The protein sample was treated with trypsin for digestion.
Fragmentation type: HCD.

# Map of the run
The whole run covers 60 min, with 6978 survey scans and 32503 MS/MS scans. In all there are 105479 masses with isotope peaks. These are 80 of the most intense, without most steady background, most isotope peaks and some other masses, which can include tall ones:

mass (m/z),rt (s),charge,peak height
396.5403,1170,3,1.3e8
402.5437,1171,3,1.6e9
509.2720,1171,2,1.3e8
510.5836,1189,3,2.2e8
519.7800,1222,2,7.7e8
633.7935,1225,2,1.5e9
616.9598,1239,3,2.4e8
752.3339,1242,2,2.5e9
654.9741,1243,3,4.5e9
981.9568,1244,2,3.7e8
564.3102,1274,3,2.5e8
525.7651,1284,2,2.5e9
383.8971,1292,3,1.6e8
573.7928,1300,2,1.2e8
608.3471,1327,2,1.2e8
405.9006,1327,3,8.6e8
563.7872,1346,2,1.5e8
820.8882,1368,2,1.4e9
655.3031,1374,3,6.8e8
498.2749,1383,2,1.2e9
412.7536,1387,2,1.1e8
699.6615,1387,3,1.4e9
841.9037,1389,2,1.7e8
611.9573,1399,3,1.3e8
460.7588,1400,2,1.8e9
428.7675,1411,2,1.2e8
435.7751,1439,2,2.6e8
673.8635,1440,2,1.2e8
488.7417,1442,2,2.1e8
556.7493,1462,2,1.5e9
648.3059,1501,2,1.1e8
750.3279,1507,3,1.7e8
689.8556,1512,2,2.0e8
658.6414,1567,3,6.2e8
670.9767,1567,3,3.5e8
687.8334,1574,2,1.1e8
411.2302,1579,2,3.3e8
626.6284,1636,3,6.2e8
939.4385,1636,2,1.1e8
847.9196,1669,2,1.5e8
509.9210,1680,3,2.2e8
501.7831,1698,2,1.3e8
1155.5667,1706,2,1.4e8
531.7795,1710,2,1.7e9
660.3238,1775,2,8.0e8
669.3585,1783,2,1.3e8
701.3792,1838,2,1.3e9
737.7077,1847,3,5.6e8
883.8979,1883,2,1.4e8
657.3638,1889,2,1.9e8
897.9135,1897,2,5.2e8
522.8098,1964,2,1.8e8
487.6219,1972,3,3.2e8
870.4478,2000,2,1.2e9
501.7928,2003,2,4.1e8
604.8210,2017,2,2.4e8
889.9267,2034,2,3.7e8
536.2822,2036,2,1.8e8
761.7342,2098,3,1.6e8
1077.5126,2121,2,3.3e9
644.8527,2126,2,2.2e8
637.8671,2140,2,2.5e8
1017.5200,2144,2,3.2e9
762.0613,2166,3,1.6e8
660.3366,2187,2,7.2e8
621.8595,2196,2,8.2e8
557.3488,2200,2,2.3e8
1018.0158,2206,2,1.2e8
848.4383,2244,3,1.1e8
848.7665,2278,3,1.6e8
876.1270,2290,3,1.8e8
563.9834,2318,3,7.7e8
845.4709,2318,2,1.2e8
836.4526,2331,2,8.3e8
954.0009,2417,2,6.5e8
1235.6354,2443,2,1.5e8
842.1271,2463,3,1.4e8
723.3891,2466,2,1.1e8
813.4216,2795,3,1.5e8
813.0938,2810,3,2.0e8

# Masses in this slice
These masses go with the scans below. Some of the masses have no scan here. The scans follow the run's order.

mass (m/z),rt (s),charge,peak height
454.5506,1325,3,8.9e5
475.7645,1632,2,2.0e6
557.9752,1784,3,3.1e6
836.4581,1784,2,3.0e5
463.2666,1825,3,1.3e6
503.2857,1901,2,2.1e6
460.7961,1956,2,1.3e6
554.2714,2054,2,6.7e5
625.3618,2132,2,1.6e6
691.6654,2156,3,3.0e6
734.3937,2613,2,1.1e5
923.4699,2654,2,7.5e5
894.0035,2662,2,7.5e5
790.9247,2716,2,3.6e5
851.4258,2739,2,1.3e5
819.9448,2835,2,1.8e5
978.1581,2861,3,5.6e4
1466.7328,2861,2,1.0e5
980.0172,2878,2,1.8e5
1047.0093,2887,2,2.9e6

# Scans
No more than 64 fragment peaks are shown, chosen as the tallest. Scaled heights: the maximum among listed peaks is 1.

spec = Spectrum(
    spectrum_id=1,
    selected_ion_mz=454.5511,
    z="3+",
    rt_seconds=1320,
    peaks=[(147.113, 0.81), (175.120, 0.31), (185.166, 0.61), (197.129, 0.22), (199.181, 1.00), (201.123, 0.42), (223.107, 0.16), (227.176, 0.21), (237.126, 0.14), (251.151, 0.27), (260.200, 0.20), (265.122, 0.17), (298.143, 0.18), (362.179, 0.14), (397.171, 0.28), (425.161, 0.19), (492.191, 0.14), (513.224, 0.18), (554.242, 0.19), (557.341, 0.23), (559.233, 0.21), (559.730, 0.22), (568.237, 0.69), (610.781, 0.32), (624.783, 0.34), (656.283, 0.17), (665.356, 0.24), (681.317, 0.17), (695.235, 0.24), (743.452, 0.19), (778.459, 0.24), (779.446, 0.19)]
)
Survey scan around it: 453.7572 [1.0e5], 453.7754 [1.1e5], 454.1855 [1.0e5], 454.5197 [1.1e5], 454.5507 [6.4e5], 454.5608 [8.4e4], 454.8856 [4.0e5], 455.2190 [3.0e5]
Potential peptides: unknown

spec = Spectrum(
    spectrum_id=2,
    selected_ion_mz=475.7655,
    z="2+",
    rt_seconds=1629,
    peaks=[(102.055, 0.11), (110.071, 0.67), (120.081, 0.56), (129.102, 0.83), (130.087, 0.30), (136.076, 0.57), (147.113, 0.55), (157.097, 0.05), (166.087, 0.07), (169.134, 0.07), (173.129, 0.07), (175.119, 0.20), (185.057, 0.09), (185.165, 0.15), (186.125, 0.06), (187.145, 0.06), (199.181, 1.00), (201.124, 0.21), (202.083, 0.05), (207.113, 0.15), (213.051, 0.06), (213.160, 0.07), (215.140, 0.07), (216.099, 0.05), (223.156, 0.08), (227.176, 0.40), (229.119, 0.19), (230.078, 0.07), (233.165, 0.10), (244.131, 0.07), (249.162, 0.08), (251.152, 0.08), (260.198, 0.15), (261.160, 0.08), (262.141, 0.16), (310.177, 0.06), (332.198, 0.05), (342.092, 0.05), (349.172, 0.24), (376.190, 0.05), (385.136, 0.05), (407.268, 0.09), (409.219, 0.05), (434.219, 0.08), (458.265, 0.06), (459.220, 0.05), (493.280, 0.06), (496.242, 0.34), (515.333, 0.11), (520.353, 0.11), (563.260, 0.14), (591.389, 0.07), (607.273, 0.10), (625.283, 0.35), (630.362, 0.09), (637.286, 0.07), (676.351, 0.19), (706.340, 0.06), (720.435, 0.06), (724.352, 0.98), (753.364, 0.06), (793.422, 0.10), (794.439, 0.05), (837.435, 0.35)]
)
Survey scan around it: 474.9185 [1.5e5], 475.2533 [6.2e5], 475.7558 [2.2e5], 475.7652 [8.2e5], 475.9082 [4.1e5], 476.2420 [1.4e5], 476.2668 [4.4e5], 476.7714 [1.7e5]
Potential peptides:
1. ILVEFSDK (confident, 99%)
What each peak is:
199.181 → a2+
724.352 → y6+
129.102 → y1-H2O+
120.081 → imm F
147.113 → y1+
227.176 → b2+
837.435 → y7+
625.283 → y5+
496.242 → y4+
130.087 → y1-NH3+
349.172 → y3+
201.124 → internal VE-CO
229.119 → internal VE
262.141 → y2+
185.165 → internal LV-CO
102.055 → imm E
607.273 → y5-H2O+
213.160 → internal LV
244.131 → y2-H2O+
706.340 → y6-H2O+
376.190 → internal VEF

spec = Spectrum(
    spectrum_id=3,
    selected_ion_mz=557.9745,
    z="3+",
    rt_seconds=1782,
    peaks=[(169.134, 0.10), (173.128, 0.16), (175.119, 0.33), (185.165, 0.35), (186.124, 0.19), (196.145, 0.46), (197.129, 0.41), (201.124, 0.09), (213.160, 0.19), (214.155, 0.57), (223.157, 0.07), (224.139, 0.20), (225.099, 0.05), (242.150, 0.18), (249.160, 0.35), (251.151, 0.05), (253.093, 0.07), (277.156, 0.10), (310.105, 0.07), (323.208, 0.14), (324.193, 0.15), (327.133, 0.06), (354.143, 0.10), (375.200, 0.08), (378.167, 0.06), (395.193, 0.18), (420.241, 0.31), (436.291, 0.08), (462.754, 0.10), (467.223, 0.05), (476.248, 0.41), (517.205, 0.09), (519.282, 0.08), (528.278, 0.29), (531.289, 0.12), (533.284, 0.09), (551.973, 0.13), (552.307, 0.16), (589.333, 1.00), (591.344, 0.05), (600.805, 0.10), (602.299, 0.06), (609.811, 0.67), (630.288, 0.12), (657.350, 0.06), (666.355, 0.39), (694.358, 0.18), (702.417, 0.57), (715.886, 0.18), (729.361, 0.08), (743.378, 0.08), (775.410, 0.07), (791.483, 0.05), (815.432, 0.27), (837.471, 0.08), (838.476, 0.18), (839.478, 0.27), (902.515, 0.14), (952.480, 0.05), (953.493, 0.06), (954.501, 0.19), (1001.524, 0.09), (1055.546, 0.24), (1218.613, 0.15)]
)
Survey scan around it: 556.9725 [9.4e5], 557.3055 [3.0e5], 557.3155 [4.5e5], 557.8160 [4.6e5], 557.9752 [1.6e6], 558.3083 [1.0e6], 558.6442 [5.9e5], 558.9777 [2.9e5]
Potential peptides:
1. QIVLYTDHIITAER (confident, 99%)
What each peak is:
589.333 → y5+
609.811 → y10++
702.417 → y6+
214.155 → a2+
476.248 → y4+
666.355 → y11++
249.160 → internal LY-CO
185.165 → internal IV-CO
175.119 → y1+
420.241 → y7++
528.278 → y9++
815.432 → b7-H2O+
839.478 → y7+
1055.546 → y9+
224.139 → b2-H2O+
213.160 → internal IV
954.501 → y8+
715.886 → y12++
242.150 → b2+
552.307 → precursor-H2O+++ iso1
324.193 → b3-NH3+
1218.613 → y10+
323.208 → b3-H2O+
551.973 → precursor-H2O+++
600.805 → y10-H2O++
277.156 → internal LY
354.143 → internal TDH
517.205 → internal YTDH
436.291 → b4-H2O+
375.200 → y3+
223.157 → internal HI-CO
253.093 → internal DH
657.350 → y11-H2O++
251.151 → internal HI
467.223 → internal TDHI
952.480 → b8-H2O+
225.099 → internal DH-CO

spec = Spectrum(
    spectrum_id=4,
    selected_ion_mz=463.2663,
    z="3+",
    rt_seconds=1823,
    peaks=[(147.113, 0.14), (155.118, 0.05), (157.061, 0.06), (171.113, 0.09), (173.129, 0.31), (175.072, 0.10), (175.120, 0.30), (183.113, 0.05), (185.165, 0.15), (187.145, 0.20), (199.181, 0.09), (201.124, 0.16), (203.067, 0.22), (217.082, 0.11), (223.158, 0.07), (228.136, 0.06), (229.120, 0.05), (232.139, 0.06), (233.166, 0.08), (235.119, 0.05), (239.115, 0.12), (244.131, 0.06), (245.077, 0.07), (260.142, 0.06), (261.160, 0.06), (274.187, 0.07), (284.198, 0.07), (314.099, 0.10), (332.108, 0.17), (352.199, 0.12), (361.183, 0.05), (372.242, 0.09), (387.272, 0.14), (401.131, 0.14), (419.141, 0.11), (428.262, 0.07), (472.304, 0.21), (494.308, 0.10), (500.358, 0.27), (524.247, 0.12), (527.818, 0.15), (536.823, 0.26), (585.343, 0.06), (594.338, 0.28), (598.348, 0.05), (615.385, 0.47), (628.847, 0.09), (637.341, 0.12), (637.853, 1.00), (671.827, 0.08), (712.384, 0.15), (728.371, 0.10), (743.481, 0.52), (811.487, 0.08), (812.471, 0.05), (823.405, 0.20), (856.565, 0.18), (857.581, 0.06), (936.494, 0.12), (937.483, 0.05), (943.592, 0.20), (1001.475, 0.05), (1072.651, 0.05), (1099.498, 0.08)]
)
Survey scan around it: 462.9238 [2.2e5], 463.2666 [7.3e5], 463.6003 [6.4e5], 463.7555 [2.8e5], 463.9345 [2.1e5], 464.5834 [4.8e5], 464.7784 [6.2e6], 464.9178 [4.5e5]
Potential peptides:
1. LSDESIKDILVR (confident, 99%)
What each peak is:
637.853 → y11++
743.481 → y6+
615.385 → y5+
173.129 → a2+
175.120 → y1+
594.338 → y10++
500.358 → y4+
536.823 → y9++
203.067 → internal SD
472.304 → y8++
943.592 → y8+
856.565 → y7+
332.108 → internal SDE
201.124 → b2+
527.818 → y9-H2O++
387.272 → y3+
419.141 → internal SDES
217.082 → internal ES
314.099 → internal SDE-H2O
175.072 → internal SD-CO
628.847 → y11-H2O++
372.242 → y6++
245.077 → internal DE
274.187 → y2+
244.131 → internal KD
183.113 → b2-H2O+
229.120 → internal DI

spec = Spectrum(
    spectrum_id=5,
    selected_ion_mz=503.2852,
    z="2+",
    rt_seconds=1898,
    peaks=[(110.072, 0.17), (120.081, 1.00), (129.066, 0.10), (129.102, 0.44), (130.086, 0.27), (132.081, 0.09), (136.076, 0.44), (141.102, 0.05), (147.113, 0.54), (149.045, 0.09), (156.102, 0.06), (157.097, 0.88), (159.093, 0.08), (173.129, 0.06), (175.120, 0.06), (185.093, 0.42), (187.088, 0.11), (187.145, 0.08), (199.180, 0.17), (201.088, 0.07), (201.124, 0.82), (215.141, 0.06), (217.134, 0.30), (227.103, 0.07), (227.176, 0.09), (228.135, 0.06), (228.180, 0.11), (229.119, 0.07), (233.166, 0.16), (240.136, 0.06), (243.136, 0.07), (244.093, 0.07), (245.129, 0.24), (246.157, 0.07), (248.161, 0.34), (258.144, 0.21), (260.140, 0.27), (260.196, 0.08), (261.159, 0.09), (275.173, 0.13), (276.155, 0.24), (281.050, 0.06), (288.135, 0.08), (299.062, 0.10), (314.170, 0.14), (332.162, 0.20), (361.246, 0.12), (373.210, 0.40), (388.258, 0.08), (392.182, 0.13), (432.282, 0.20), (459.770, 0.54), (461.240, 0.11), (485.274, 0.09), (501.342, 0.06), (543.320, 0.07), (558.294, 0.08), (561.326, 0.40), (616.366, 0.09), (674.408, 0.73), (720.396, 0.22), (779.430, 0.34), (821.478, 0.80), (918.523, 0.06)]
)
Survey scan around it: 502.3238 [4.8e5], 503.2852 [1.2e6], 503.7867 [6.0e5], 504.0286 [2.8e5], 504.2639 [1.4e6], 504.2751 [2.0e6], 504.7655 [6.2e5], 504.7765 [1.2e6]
Potential peptides:
1. SPFLEALTK (confident, 99%)
What each peak is:
120.081 → imm F
157.097 → a2+
821.478 → y7+
674.408 → y6+
147.113 → y1+
459.770 → y8++
129.102 → y1-H2O+
185.093 → b2+
561.326 → y5+
248.161 → y2+
217.134 → internal PF-CO
130.086 → y1-NH3+
245.129 → internal PF
432.282 → y4+
332.162 → b3+
233.166 → internal FL-CO
314.170 → internal LEA
361.246 → y3+
461.240 → internal FLEA
261.159 → internal FL
187.145 → internal LT-CO
558.294 → internal PFLEA
201.088 → internal EA
243.136 → internal LE
543.320 → y5-H2O+
215.141 → internal LT
918.523 → y8+

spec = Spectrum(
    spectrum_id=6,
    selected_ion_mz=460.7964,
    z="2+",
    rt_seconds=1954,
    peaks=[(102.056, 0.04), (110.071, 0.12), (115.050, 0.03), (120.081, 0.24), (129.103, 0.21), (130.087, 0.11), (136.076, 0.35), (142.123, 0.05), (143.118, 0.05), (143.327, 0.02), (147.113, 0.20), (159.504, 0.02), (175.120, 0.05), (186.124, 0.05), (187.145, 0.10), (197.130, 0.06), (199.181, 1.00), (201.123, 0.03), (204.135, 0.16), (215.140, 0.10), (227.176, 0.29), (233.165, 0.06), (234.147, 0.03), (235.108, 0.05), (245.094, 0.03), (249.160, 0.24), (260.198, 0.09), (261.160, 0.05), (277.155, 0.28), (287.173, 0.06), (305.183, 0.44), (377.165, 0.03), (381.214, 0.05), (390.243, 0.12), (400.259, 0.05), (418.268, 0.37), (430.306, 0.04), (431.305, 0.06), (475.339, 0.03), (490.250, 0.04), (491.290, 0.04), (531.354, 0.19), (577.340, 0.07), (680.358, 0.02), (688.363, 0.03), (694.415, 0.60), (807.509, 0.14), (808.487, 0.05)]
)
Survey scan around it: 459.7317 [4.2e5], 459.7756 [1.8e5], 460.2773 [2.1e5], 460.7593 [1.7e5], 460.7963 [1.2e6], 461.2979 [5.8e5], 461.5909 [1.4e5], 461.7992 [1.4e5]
Potential peptides:
1. LLYILTGK (confident, 99%)
What each peak is:
199.181 → a2+
694.415 → y6+
305.183 → y3+
418.268 → y4+
136.076 → imm Y
227.176 → b2+
277.155 → internal LY
249.160 → internal LY-CO
129.103 → y1-H2O+
147.113 → y1+
531.354 → y5+
204.135 → y2+
807.509 → y7+
390.243 → b3+
130.087 → y1-NH3+
187.145 → internal LT-CO
215.140 → internal LT
197.130 → internal LT-H2O
287.173 → y3-H2O+
400.259 → y4-H2O+
186.124 → y2-H2O+
491.290 → internal YILT
201.123 → y4-NH3++

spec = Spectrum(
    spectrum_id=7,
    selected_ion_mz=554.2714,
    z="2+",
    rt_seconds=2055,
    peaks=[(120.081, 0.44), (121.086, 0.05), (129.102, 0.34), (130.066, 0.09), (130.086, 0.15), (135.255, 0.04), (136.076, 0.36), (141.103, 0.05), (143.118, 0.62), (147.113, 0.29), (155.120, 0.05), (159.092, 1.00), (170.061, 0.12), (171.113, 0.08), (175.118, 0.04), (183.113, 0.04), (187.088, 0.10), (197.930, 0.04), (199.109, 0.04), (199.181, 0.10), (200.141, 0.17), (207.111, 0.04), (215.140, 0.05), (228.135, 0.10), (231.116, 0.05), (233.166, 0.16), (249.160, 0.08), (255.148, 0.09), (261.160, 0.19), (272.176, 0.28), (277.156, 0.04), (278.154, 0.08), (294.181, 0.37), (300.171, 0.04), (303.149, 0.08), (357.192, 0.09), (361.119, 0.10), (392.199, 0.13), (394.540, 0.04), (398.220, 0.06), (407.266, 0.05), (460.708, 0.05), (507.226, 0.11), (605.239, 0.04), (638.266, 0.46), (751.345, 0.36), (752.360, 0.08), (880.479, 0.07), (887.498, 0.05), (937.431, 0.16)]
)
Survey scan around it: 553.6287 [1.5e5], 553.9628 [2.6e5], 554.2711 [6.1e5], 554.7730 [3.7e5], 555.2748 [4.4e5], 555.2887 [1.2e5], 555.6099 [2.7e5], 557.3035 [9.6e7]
Potential peptides:
1. GIWIMDNMK (confident, 99%)
What each peak is:
159.092 → imm W
143.118 → a2+
638.266 → y5+
751.345 → y6+
129.102 → y1-H2O+
147.113 → y1+
272.176 → internal IW-CO
937.431 → y7+
130.086 → y1-NH3+
392.199 → y3+
507.226 → y4+
361.119 → internal MDN
357.192 → b3+
278.154 → y2+
171.113 → b2+
460.708 → y7-NH3++
300.171 → internal IW

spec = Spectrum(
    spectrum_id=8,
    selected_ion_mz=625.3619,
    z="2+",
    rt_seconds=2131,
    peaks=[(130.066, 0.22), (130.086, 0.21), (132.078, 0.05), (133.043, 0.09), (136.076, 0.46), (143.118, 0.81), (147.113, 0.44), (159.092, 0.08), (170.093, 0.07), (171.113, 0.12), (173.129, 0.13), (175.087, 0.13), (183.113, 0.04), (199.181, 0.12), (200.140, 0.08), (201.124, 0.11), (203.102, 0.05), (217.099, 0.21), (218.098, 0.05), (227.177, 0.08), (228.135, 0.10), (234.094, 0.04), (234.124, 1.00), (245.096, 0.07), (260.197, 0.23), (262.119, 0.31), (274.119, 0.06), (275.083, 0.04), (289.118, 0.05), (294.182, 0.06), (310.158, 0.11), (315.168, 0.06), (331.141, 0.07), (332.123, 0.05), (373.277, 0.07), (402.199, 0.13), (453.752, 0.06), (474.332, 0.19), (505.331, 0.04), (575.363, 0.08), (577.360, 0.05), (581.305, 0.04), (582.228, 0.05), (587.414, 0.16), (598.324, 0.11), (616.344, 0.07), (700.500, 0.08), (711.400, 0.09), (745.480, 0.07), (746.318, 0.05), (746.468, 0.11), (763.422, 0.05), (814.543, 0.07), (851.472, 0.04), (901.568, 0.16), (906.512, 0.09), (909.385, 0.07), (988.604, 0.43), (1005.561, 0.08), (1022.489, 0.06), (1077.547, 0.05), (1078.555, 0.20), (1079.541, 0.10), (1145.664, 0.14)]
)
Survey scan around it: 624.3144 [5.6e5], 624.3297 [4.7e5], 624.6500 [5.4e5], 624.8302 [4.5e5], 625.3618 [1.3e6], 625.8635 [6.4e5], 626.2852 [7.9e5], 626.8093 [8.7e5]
Potential peptides:
1. NFSSNIITIIK (confident, 99%)
What each peak is:
234.124 → a2+
147.113 → y1+
988.604 → y9+
262.119 → b2+
260.197 → y2+
130.086 → y1-NH3+
474.332 → y4+
587.414 → y5+
901.568 → y8+
402.199 → internal SSNI
199.181 → internal II-CO
228.135 → internal NI
700.500 → y6+
200.140 → internal NI-CO
227.177 → internal II
373.277 → y3+
331.141 → b3-H2O+
814.543 → y7+
245.096 → b2-NH3+
315.168 → internal SNI
332.123 → b3-NH3+

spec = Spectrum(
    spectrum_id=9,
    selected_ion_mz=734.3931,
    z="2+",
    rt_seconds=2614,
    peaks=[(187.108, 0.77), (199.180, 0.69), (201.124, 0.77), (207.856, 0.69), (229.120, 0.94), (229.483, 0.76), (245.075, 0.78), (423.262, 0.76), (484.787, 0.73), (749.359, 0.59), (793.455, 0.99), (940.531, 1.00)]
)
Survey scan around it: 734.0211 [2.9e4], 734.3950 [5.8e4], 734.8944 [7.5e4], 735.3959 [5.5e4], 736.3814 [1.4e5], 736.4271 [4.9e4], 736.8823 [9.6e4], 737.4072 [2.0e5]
Potential peptides:
1. LDEGLFGALEYLK (fairly confident, 90%)
What each peak is:
940.531 → y8+
793.455 → y7+
229.120 → b2+
245.075 → internal DE
201.124 → a2+
423.262 → y3+

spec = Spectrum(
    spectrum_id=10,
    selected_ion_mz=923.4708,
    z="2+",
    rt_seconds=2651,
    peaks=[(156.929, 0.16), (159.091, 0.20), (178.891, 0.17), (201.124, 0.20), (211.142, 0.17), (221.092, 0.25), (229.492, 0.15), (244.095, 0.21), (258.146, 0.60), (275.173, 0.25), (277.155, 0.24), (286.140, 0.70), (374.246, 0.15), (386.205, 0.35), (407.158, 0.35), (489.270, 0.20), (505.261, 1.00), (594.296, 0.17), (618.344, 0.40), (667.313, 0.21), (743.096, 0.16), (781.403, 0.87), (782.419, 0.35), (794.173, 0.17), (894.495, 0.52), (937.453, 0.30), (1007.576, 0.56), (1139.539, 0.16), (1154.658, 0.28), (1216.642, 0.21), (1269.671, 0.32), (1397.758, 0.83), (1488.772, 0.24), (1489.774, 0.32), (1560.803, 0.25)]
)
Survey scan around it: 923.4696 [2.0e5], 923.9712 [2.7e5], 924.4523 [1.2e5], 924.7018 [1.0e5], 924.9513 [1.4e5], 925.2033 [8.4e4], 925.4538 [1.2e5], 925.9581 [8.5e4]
Potential peptides:
1. GDIYGADFLLYITEQK (confident, 99%)
What each peak is:
505.261 → y4+
781.403 → y6+
1397.758 → y12+
286.140 → b3+
258.146 → a3+
1007.576 → y8+
894.495 → y7+
618.344 → y5+
386.205 → y3-H2O+
407.158 → internal YGAD
1269.671 → y10+
1154.658 → y9+
221.092 → internal YG
275.173 → y2+
1560.803 → y13+
277.155 → internal IY
244.095 → internal GAD
489.270 → internal DFLL
374.246 → internal FLL

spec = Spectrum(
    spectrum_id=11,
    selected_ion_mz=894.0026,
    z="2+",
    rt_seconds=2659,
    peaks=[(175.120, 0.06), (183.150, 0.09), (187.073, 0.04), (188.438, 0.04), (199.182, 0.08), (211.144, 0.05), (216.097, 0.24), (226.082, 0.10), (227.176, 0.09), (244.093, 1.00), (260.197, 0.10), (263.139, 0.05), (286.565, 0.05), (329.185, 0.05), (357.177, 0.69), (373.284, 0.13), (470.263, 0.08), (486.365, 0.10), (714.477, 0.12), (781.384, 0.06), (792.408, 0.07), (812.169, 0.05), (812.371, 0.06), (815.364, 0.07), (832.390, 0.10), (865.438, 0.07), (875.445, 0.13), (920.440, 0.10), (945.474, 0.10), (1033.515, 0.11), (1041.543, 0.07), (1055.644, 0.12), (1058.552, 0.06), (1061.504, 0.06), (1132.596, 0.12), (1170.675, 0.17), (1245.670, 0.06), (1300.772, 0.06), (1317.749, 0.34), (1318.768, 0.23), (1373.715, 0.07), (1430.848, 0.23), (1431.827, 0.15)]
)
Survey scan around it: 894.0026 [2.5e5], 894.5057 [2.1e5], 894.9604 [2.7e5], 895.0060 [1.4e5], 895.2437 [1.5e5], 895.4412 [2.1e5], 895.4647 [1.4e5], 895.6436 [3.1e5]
Potential peptides:
1. NEIIFDNNLDIILLK (confident, 99%)
What each peak is:
244.093 → b2+
357.177 → b3+
1317.749 → y11+
216.097 → a2+
1170.675 → y10+
373.284 → y3+
1055.644 → y9+
714.477 → y6+
226.082 → b2-H2O+
486.365 → y4+
260.197 → y2+
227.176 → internal II
199.182 → internal II-CO
470.263 → b4+
329.185 → a3+

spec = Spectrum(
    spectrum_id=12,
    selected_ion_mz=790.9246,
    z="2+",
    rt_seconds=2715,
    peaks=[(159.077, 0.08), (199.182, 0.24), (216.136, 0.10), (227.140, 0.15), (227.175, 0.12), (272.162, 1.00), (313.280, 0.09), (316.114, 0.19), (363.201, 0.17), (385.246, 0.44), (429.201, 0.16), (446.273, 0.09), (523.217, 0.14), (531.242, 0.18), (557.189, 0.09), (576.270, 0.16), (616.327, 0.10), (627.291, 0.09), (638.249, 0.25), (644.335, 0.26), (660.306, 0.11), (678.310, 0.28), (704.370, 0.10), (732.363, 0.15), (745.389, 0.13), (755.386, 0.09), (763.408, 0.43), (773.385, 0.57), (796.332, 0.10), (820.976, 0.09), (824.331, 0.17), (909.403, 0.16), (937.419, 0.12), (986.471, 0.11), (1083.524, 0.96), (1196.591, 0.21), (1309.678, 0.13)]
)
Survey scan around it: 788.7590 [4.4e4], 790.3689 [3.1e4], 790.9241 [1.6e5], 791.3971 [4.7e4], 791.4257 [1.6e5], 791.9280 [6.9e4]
Potential peptides:
1. SAIILPYFDDWIK (confident, 99%)
What each peak is:
272.162 → b3+
1083.524 → y8+
385.246 → b4+
638.249 → internal PYFDD
1196.591 → y9+
824.331 → internal PYFDDW
523.217 → internal PYFD
1309.678 → y10+
986.471 → y7+
446.273 → y3+
159.077 → b2+

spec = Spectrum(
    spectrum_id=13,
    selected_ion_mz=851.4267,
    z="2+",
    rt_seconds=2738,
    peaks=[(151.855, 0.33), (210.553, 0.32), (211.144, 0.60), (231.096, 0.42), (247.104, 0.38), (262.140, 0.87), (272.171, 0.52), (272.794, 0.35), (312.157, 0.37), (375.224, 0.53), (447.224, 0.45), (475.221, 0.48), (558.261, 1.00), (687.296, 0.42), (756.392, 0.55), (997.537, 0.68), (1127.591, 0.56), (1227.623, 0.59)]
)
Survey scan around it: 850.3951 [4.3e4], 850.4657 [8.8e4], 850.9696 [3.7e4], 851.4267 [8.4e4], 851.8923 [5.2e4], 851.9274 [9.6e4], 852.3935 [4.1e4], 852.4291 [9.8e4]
Potential peptides:
1. (pyro)-QLSYTELQSFFIDK (fairly confident, 90%)
What each peak is:
558.261 → b5-H2O+
262.140 → y2+
997.537 → y8+
1227.623 → y10+
756.392 → y6+
375.224 → y3+
475.221 → b4+
447.224 → a4+
687.296 → b6-H2O+
231.096 → internal TE
312.157 → b3+

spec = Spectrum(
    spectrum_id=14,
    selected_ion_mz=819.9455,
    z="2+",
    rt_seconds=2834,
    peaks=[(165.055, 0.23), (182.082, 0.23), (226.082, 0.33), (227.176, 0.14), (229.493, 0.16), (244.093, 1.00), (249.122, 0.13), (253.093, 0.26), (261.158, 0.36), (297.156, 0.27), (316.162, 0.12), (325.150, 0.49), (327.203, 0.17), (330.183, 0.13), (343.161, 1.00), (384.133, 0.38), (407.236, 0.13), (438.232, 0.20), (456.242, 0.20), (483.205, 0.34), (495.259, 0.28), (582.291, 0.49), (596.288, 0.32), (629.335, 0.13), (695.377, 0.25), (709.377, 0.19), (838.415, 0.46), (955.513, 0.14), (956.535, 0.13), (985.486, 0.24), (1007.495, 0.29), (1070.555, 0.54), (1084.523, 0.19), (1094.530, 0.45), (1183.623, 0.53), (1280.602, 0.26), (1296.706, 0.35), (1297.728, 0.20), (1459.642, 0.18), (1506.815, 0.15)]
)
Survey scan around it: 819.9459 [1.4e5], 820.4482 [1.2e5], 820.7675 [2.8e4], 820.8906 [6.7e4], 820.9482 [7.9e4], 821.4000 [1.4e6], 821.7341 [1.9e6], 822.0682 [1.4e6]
Potential peptides:
1. ENVLIDFLISAYNK (confident, 99%)
What each peak is:
244.093 → b2+
343.161 → b3+
1070.555 → y9+
1183.623 → y10+
582.291 → y5+
325.150 → b3-H2O+
261.158 → y2+
1296.706 → y11+
226.082 → b2-H2O+
495.259 → y4+
695.377 → y6+
438.232 → b4-H2O+
456.242 → b4+
327.203 → internal NVL
955.513 → y8+
227.176 → internal LI

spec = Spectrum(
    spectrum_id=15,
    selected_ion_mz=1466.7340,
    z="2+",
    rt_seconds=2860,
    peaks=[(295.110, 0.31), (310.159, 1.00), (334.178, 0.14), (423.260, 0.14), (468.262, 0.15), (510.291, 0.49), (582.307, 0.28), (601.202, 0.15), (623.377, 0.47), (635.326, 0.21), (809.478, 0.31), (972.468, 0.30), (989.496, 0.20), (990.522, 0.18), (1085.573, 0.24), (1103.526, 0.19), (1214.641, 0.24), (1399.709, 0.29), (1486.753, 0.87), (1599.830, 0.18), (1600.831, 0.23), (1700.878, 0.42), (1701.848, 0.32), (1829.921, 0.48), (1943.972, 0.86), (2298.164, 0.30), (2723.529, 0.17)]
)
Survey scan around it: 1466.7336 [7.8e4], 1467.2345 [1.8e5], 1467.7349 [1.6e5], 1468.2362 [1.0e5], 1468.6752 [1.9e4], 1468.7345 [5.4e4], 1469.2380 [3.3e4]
Potential peptides:
1. YMINLK(bio)NETLSNAEFESVLSYLK (fairly confident, 90%)
What each peak is:
1486.753 → y13+
1943.972 → y17+
510.291 → y4+
1829.921 → y16+
623.377 → y5+
1700.878 → y15+
809.478 → y7+
295.110 → b2+
2298.164 → y18+
972.468 → y17++
1399.709 → y12+
582.307 → internal NLK(bio)
1085.573 → y9+
1214.641 → y10+
1600.831 → y14+ iso1
635.326 → b5+
989.496 → b6+
1103.526 → b7+
1599.830 → y14+
468.262 → internal LK(bio)
423.260 → y3+

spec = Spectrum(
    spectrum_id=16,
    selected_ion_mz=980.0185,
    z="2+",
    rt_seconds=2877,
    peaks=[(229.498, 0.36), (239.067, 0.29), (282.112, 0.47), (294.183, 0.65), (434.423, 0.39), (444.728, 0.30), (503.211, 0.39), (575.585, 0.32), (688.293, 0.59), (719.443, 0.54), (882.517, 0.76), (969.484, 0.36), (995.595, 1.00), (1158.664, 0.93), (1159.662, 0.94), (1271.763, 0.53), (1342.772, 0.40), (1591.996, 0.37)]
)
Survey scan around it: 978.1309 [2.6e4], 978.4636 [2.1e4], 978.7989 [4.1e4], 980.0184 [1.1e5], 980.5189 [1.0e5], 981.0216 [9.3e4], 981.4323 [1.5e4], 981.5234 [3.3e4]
Potential peptides:
1. DTTNANALYLYALQIFK (confident, 99%)
What each peak is:
995.595 → y8+
1159.662 → y9+ iso1
1158.664 → y9+
882.517 → y7+
294.183 → y2+
688.293 → b7+
719.443 → y6+
1271.763 → y10+
1342.772 → y11+
503.211 → b5+

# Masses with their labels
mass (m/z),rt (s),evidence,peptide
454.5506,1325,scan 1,unlabelled
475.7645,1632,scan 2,ILVEFSDK
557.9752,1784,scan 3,QIVLYTDHIITAER
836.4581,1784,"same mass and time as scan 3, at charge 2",QIVLYTDHIITAER
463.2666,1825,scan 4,LSDESIKDILVR
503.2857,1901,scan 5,SPFLEALTK
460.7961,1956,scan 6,LLYILTGK
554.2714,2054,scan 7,GIWIMDNMK
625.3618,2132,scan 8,NFSSNIITIIK
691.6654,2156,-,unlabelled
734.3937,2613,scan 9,LDEGLFGALEYLK
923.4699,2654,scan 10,GDIYGADFLLYITEQK
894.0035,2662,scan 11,NEIIFDNNLDIILLK
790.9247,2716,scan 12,SAIILPYFDDWIK
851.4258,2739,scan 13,(pyro)-QLSYTELQSFFIDK
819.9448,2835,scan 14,ENVLIDFLISAYNK
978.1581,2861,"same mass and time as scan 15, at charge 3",YMINLK(bio)NETLSNAEFESVLSYLK
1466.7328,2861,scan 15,YMINLK(bio)NETLSNAEFESVLSYLK
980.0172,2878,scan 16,DTTNANALYLYALQIFK
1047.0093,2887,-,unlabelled